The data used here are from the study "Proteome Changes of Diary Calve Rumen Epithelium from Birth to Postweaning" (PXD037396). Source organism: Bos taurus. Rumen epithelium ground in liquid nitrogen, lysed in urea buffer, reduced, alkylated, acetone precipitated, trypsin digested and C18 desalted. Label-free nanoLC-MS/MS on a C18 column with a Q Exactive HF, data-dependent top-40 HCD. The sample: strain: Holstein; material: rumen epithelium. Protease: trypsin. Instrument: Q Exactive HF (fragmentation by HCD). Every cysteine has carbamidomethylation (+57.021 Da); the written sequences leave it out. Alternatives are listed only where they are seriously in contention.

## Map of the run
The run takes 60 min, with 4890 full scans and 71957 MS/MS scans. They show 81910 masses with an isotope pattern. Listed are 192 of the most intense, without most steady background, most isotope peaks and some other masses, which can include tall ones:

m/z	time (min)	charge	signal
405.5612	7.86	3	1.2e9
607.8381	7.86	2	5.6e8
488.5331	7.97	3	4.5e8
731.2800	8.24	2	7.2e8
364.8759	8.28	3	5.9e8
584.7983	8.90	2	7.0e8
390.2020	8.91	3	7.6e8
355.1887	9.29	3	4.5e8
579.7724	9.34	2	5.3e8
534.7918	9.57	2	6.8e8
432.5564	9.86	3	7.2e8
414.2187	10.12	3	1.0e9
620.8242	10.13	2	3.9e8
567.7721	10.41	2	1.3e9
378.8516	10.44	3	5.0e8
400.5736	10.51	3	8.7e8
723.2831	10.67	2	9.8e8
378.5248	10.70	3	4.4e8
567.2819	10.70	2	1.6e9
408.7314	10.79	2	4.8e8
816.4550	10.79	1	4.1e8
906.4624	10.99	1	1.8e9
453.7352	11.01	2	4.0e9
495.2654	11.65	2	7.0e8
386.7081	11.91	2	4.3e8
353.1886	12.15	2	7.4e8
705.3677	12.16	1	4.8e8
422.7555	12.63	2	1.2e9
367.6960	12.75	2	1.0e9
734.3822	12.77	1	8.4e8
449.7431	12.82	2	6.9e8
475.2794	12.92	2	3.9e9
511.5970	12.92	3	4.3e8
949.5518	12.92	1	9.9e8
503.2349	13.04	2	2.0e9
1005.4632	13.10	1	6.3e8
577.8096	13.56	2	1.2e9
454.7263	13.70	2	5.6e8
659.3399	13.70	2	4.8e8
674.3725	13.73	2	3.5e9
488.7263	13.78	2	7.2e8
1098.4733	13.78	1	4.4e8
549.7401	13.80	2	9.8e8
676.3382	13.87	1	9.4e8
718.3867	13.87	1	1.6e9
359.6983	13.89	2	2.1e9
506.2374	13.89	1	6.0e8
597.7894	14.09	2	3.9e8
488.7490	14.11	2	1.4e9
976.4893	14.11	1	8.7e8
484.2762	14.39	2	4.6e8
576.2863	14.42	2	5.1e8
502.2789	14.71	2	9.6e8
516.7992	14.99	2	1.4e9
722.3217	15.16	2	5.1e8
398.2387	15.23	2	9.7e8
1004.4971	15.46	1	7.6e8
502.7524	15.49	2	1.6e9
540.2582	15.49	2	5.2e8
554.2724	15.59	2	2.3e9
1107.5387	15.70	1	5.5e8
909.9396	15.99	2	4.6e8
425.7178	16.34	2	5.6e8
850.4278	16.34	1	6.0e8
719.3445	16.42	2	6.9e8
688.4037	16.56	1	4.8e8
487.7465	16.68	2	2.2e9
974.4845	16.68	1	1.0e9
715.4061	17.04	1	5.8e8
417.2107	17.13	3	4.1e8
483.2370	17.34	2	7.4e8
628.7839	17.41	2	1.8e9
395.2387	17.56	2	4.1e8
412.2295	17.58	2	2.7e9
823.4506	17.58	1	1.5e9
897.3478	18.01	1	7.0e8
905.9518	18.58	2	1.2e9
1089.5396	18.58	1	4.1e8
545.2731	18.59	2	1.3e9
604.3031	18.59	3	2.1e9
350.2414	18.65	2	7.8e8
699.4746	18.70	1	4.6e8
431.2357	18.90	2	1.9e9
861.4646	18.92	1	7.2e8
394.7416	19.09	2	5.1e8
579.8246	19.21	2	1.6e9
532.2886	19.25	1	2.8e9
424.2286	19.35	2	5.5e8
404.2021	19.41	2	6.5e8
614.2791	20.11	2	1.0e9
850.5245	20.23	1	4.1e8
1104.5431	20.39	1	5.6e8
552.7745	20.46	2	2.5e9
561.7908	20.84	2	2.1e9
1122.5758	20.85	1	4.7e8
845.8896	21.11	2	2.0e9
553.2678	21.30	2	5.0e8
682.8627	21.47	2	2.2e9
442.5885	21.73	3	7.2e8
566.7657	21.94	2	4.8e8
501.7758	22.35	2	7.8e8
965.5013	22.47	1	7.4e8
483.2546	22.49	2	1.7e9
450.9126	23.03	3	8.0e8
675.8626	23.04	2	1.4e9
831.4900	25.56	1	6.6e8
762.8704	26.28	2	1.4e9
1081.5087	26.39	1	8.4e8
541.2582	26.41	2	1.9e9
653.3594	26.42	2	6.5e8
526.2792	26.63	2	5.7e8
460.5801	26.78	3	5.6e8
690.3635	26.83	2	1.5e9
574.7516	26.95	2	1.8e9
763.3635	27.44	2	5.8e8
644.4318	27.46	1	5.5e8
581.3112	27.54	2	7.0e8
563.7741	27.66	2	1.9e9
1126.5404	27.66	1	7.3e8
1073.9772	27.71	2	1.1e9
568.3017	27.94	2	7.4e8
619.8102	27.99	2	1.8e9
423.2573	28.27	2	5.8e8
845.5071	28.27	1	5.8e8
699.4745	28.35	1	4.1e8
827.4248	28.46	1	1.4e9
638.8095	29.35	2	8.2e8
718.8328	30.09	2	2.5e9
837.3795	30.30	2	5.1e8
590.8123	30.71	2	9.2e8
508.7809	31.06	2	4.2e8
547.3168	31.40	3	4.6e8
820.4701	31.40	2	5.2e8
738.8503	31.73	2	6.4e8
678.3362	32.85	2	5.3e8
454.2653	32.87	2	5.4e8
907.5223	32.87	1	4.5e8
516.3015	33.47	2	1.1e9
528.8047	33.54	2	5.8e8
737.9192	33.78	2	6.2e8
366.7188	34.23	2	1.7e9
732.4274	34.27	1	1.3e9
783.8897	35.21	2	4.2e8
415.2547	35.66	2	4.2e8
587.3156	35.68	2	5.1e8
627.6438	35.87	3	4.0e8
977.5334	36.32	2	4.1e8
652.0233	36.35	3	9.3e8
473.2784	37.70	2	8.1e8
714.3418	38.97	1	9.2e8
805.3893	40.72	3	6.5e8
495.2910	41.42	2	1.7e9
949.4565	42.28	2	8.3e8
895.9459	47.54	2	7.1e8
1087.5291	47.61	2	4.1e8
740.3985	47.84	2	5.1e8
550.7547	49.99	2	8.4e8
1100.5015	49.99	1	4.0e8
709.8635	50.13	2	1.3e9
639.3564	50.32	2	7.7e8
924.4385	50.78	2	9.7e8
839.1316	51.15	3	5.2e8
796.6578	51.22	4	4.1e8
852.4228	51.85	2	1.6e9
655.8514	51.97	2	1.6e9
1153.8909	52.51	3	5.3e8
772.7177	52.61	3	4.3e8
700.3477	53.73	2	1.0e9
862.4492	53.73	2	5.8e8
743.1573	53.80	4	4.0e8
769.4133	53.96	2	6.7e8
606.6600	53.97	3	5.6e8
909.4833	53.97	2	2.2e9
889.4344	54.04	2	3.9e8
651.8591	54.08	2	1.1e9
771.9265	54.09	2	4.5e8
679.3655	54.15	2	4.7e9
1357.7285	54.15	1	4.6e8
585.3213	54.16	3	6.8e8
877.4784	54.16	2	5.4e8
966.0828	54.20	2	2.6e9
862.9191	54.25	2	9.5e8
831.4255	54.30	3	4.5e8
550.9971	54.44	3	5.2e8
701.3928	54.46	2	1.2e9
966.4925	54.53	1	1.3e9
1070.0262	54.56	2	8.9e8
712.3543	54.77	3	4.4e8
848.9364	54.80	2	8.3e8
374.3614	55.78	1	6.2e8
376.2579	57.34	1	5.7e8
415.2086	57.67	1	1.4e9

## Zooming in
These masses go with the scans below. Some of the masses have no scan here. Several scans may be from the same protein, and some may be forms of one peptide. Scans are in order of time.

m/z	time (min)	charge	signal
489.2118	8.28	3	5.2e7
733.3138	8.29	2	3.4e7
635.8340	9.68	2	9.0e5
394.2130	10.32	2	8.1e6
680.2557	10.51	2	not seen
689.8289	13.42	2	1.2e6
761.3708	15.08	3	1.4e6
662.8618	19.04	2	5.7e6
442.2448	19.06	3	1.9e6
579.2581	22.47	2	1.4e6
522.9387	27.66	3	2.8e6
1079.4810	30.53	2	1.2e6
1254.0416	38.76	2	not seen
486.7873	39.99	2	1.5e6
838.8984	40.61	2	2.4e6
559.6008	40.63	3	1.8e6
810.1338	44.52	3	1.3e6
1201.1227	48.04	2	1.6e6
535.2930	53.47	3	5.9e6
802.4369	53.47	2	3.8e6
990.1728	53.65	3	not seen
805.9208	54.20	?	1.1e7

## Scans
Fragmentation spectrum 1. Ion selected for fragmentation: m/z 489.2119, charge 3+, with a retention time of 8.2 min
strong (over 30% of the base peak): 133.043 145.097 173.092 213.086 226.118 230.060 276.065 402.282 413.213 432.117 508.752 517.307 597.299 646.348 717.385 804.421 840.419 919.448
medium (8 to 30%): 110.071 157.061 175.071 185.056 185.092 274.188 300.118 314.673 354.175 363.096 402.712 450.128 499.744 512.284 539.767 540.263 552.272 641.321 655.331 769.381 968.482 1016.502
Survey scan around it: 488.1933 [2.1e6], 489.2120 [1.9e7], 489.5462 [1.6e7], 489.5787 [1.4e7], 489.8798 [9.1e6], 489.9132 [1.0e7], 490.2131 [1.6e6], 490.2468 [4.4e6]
Marked peaks: a1 at 133.043 | int SS-H2O at 157.061 | int SS at 175.071 | int SP at 185.092 | int PD at 213.086 | b2 at 276.065 | int SPD at 300.118 | y5-H2O++ at 314.673 | b3 at 363.096 | y3 at 402.282 | y7++ at 402.712 | b4-H2O at 432.117 | b4 at 450.128 | y9-H2O++ at 499.744 | y9++ at 508.752 | y4 at 517.307 | y10++ at 552.272 | y5 at 646.348 | y6 at 717.385 | y7 at 804.421 | y8 at 919.448 | y9 at 1016.502
Best hit: CDSSPDSAEDVRK
Certainty: confident, 99%
Lower-ranked matches: none
Protein: Alpha-2-HS-glycoprotein (AHSG, P12763)
Probable second peptide in the scan: TATPQQAQEVHEK [z=3] - b2 at 173.092 | y3 at 413.213 | y4 at 512.284 | y5 at 641.321 | y6 at 769.381 | y7 at 840.419 | y8 at 968.482

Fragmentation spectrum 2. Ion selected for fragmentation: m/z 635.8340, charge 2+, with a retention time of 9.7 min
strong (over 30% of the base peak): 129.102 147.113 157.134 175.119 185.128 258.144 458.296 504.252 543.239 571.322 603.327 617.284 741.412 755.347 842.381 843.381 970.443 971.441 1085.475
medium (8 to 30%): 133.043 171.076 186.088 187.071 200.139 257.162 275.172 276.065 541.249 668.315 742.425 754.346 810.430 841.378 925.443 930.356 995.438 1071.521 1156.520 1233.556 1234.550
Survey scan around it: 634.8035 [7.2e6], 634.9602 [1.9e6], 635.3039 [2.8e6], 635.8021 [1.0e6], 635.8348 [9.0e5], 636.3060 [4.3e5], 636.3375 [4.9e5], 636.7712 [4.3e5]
Marked peaks: y1-H2O at 129.102 | y1 at 147.113 | b2 at 200.139 | y4 at 458.296 | y7 at 741.412 | y10 at 1071.521
Best hit: AKDSQPADPTLK
Certainty: probable, 90%
Lower-ranked matches: none
Protein: Glutathione S-transferase theta-1 (GSTT1, Q2NL00)

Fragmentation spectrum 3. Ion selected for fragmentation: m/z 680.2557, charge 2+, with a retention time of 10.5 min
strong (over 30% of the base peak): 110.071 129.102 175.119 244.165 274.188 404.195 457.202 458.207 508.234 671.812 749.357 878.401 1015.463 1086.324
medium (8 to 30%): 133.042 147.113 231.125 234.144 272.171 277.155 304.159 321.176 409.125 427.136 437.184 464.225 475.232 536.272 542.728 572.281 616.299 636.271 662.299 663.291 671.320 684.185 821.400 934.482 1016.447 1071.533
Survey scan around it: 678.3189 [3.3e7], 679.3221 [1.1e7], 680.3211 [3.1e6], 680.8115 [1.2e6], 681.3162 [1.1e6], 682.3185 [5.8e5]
Marked peaks: no assignments
Best hit: unknown

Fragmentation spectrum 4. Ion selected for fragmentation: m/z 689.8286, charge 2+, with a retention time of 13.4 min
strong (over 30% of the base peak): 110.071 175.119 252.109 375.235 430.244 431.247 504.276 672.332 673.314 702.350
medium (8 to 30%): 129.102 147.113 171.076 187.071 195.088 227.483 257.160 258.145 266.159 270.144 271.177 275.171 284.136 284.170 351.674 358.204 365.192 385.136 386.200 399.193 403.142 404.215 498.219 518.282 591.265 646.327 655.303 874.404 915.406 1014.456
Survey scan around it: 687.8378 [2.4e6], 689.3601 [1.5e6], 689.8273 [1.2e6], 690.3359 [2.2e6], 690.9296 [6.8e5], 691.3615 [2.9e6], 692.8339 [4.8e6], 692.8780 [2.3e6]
Marked peaks: immonium H at 110.071 | y1-H2O at 129.102 | y1 at 147.113 | b2 at 252.109 | y2-H2O at 266.159 | y2 at 284.170 | b3 at 365.192 | y3 at 399.193 | y7 at 915.406 | y8 at 1014.456
Best hit: HNIVCLQN[Deamidated]DHK
Certainty: probable, 90%
Lower-ranked matches: HNIVCLQ[Deamidated]NDHK, unlikely, 10%
Positional isomers that this scan does not fully resolve.
Protein: 26S proteasome non-ATPase regulatory subunit 9 (PSMD9, Q3SZ19)

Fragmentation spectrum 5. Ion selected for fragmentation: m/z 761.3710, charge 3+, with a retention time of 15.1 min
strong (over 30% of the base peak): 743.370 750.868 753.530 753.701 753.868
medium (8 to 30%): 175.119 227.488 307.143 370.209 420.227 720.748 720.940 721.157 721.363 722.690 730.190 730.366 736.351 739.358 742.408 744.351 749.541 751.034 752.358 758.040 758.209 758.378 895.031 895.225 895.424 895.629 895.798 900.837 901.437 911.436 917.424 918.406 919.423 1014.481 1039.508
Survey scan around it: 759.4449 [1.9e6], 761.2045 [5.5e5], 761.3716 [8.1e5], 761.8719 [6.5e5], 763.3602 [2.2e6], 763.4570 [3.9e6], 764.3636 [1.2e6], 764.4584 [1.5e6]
Marked peaks: no assignments
Best hit: no reliable match

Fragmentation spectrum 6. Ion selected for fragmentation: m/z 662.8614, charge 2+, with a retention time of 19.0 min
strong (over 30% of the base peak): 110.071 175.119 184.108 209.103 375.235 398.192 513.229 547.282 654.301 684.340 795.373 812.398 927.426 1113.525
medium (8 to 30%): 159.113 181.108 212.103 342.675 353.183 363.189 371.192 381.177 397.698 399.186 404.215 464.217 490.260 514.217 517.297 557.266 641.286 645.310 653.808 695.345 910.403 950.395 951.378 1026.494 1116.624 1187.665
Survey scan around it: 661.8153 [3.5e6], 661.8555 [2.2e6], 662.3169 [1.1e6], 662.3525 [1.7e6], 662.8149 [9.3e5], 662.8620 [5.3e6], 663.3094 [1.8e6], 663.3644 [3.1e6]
Marked peaks: immonium H at 110.071 | a2 at 181.108 | b2 at 209.103 | y4 at 404.215 | y5 at 517.297 | b7 at 695.345 | y11 at 1116.624 | y12 at 1187.665
Best hit: HAASTVQILGAEK
Certainty: probable, 90%
Lower-ranked matches: none
Protein: Nucleolar protein 58 (NOP58, A0AAA9S0J8)

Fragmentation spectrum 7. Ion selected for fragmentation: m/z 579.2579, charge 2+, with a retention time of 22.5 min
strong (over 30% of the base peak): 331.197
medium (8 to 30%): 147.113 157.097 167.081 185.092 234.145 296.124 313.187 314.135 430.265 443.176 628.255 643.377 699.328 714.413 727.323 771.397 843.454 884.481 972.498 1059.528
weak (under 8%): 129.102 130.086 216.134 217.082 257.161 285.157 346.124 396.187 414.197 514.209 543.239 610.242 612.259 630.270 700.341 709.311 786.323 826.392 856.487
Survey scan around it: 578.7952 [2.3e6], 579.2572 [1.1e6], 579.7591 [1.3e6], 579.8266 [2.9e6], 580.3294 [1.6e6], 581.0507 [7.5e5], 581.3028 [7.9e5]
Marked peaks: y1-H2O at 129.102 | y1-NH3 at 130.086 | y1 at 147.113 | y6 at 786.323
Best hit: NGSLFCTACK
Certainty: possible, 60%
Lower-ranked matches: none
Protein: Coronin (CORO1B, H7BWW0), if the peptide is right

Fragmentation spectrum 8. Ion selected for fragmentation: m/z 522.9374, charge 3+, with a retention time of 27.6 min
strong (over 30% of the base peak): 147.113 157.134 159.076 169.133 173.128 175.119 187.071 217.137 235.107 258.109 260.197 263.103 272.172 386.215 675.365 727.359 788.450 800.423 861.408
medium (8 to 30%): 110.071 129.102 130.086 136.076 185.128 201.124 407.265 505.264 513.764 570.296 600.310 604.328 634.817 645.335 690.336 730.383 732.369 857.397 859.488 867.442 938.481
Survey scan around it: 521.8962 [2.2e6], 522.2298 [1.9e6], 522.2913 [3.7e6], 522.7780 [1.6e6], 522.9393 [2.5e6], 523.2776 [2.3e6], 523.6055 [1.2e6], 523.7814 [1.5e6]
Marked peaks: immonium H at 110.071 | y1 at 175.119 | y2 at 272.172 | y8++ at 513.764 | y9++ at 570.296 | y10++ at 634.817 | y11-NH3++ at 690.336 | y12++ at 727.359
Best hit: LGQELCGMLHRPR
Certainty: probable, 90%
Lower-ranked matches: none
Protein: FLII actin remodeling protein (FLII, A0AAA9TV36)

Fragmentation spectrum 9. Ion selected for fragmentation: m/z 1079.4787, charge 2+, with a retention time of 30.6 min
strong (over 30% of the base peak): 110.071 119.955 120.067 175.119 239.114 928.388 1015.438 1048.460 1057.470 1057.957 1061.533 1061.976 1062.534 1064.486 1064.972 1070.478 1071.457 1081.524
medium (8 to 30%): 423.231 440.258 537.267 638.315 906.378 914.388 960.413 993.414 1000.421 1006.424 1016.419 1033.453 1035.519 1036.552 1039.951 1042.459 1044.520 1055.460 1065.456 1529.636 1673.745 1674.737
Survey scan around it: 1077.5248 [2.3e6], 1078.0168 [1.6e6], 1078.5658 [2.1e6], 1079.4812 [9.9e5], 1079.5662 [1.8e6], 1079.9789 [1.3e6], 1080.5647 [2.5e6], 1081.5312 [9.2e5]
Marked peaks: immonium H at 110.071 | b2 at 239.114 | y4-NH3 at 423.231 | y4 at 440.258 | b18++ at 928.388 | y19++ at 960.413 | b20++ at 1006.424 | parent-H2O++ at 1070.478 | y15 at 1529.636
Best hit: HTFSGVASVESSSGEAFHVGK with a calcium ion in place of two protons (+37.947 Da); the site is not settled
Certainty: possible, 40%
Lower-ranked matches: none
Protein: Alpha-2-HS-glycoprotein (AHSG, P12763), if the peptide is right

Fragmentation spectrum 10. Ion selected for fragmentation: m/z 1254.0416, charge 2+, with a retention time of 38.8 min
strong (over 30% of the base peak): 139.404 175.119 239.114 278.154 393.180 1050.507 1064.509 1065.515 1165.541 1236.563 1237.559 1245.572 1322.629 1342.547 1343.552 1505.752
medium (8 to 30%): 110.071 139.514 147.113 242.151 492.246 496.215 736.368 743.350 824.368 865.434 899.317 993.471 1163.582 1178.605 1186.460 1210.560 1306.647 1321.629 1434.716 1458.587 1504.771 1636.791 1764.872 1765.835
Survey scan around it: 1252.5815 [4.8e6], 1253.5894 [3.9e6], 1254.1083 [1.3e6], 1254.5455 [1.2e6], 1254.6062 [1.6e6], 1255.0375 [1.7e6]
Marked peaks: immonium H at 110.071 | y1 at 147.113 | b2 at 239.114 | y2 at 278.154 | y3 at 393.180 | y4 at 492.246 | b4 at 496.215 | y10 at 1050.507 | y11 at 1165.541 | b9 at 1186.460 | y13 at 1321.629 | y13 iso1 at 1322.629 | b11 at 1342.547 | b11 iso1 at 1343.552
Best hit: HTQENCETWGVN[Deamidated]GETGTLVDMK
Certainty: likely, 70%
Lower-ranked matches: none
Protein: T-complex protein 1 subunit gamma (CCT3, Q3T0K2), if the peptide is right

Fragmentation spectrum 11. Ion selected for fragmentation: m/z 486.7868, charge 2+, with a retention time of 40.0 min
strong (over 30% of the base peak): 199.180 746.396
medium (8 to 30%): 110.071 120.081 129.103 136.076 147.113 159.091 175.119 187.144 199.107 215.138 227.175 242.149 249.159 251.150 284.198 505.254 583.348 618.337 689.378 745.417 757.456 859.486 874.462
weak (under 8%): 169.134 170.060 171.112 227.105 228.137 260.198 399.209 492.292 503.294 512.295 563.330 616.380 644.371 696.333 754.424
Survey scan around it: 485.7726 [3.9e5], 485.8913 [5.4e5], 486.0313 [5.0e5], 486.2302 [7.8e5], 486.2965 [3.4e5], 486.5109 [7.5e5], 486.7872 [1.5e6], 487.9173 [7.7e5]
Marked peaks: int LG at 171.112 | y1 at 175.119 | a2 at 199.180 | b2 at 227.175 | int LGA at 242.149 | b3 at 284.198 | y4 at 505.254 | y5 at 618.337 | y6 at 689.378 | y7 at 746.396 | y8 at 859.486
Best hit: LLGALGCLR
Certainty: confident, 99%
Lower-ranked matches: none
Protein: Mab-21 like 4 (MAB21L4, F1MZV6)

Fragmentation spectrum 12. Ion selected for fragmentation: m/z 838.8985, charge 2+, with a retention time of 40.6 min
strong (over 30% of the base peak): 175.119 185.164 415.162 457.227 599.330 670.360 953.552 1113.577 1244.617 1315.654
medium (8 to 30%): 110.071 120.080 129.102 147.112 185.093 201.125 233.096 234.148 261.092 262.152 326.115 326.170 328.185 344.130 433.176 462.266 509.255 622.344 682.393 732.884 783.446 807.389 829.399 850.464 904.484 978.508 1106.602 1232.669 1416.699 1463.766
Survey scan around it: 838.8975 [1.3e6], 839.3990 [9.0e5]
Marked peaks: immonium H at 110.071 | y1 at 175.119 | a2 at 233.096 | b2 at 261.092 | y2 at 262.152 | b3-H2O at 344.130 | b4-H2O at 415.162 | b4 at 433.176 | y4 at 462.266 | y5 at 599.330 | y6 at 670.360 | y7 at 783.446 | y9 at 953.552 | y10 at 1113.577 | y11 at 1244.617 | y12 at 1315.654 | y13 at 1416.699
Best hit: EMTAMCLGLAHSLSR
Certainty: confident, 99%
Lower-ranked matches: none
Protein: Nucleolar protein 58 (NOP58, A0AAA9S0J8)

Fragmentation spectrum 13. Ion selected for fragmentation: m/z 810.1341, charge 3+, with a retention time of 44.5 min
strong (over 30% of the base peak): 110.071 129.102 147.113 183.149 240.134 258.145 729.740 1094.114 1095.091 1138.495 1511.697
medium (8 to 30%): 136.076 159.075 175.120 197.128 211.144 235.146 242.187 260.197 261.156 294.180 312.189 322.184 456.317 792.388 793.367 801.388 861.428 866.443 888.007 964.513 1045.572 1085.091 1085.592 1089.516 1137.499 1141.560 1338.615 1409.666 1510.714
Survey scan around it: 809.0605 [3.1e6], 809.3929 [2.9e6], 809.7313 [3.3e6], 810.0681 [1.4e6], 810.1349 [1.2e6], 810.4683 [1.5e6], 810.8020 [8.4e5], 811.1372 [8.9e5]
Marked peaks: immonium H at 110.071 | y1-H2O at 129.102 | y1 at 147.113 | b2 at 242.187 | y2 at 260.197 | int LHA at 322.184 | y4 at 456.317 | y21+++ at 729.740 | y17++ at 888.007 | y20++ at 1045.572 | b21++ at 1085.091 | y10 at 1085.592 | y21++ at 1094.114
Best hit: KLPSVEGLHAIVVSDRDGVPVIK
Certainty: probable, 90%
Lower-ranked matches: none
Protein: Ragulator complex protein LAMTOR3 (LAMTOR3, Q17QQ1)

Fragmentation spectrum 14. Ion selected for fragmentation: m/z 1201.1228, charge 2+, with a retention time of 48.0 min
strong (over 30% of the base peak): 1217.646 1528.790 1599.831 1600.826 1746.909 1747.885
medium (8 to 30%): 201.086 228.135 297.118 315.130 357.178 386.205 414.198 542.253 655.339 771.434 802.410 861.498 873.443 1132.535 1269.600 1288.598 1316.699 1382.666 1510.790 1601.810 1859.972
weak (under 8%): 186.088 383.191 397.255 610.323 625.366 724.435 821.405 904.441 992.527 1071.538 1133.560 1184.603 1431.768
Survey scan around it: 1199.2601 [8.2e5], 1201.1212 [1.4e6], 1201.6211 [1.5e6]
Marked peaks: b3 at 186.088 | int AE at 201.086 | int VQ at 228.135 | b4-H2O at 297.118 | b4 at 315.130 | int EVQ at 357.178 | int APDV at 383.191 | a5 at 386.205 | y3 at 397.255 | b5 at 414.198 | b6 at 542.253 | y5 at 625.366 | b7 at 655.339 | y6 at 724.435 | b8 at 802.410 | y7 at 861.498 | b9 at 873.443 | y8 at 992.527 | b20++ at 1071.538 | b12 at 1184.603 | y10 at 1217.646 | y11 at 1316.699 | y13-H2O at 1510.790 | y13 at 1528.790 | y14 at 1599.831 | y14 iso1 at 1600.826 | y15 at 1746.909 | y16 at 1859.972
Best hit: GGAEVQIFAPDVPQMHVIDHIK
Certainty: confident, 99%
Lower-ranked matches: none
Protein: Es1 protein (ES1, Q3T0U3)

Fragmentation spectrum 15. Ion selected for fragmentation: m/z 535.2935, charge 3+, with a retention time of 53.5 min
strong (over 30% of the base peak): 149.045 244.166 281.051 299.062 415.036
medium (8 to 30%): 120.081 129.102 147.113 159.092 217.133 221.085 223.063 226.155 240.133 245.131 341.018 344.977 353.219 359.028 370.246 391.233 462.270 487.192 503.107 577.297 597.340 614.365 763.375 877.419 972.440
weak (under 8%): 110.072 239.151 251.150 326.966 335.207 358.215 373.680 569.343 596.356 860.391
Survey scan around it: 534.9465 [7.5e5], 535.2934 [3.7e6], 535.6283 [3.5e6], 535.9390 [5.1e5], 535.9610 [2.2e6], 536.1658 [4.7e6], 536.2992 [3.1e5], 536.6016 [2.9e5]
Marked peaks: b2-H2O++ at 120.081 | y1-H2O at 129.102 | y1 at 147.113 | immonium W at 159.092 | y2-H2O at 226.155 | b2-H2O at 239.151 | b2-NH3 at 240.133 | y2 at 244.166 | b3-NH3 at 353.219 | b3 at 370.246 | y6-NH3++ at 373.680 | y3 at 391.233 | y4 at 462.270 | int NWDA at 487.192 | y5 at 577.297 | b5-H2O at 596.356 | b5-NH3 at 597.340 | b5 at 614.365 | y6 at 763.375 | y7-NH3 at 860.391 | y7 at 877.419
Best hit: QKLPFLNWDAFPK
Certainty: confident, 99%
Lower-ranked matches: none
Protein: Keratinocyte differentiation associated protein (KRTDAP, E1BI48) (or a close relative)

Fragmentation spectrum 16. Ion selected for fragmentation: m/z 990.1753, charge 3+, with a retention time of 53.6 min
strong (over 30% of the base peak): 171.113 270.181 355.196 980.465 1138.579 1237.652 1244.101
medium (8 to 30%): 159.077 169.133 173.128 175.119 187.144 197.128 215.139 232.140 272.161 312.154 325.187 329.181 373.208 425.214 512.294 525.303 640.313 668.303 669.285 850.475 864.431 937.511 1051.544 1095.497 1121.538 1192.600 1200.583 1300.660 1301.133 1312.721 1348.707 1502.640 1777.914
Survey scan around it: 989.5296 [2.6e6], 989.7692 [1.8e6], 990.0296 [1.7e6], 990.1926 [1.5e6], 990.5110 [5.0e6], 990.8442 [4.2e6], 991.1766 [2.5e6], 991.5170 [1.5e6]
Marked peaks: b2 at 171.113 | y1 at 175.119 | b3 at 270.181 | y4 at 512.294 | y22++ at 1200.583 | y23++ at 1244.101
Best hit: VAVVLSGCGVYDGTELHEASSILVHLSR
Certainty: probable, 90%
Lower-ranked matches: none
Protein: Es1 protein (ES1, Q3T0U3)

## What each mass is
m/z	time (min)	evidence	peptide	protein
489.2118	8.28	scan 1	CDSSPDSAEDVRK	AHSG
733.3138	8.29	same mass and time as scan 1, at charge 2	CDSSPDSAEDVRK	AHSG
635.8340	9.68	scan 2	AKDSQPADPTLK	GSTT1
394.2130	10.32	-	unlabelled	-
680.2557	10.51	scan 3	unlabelled	-
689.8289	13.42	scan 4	HNIVCLQN[Deamidated]DHK (site uncertain)	PSMD9
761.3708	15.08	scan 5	unlabelled	-
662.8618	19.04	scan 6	HAASTVQILGAEK	NOP58
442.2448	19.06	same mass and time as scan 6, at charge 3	HAASTVQILGAEK	NOP58
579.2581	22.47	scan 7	NGSLFCTACK (uncertain)	CORO1B, if the peptide is right
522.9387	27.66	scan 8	LGQELCGMLHRPR	FLII
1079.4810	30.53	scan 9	HTFSGVASVESSSGEAFHVGK, carrying a calcium ion in place of two protons (+37.947 Da) at an undetermined site (only a guess)	AHSG, if the peptide is right
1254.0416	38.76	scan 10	HTQENCETWGVN[Deamidated]GETGTLVDMK (uncertain)	CCT3, if the peptide is right
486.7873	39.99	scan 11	LLGALGCLR	MAB21L4
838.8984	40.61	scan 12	EMTAMCLGLAHSLSR	NOP58
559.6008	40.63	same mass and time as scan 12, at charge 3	EMTAMCLGLAHSLSR	NOP58
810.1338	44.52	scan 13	KLPSVEGLHAIVVSDRDGVPVIK	LAMTOR3
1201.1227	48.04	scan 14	GGAEVQIFAPDVPQMHVIDHIK	ES1
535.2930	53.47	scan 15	QKLPFLNWDAFPK	KRTDAP (or a close relative)
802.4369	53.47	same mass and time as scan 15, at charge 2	QKLPFLNWDAFPK	KRTDAP (or a close relative)
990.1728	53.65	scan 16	VAVVLSGCGVYDGTELHEASSILVHLSR	ES1
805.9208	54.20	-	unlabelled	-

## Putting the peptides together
- Scans 6 and 12: 2 peptides of Nucleolar protein 58 (NOP58, A0AAA9S0J8). These scans cover residues 151-165 and 328-340 of its 556 residues.
- Scans 14 and 16: 2 peptides of Es1 protein (ES1, Q3T0U3). These scans cover residues 51-100 of its 274 residues.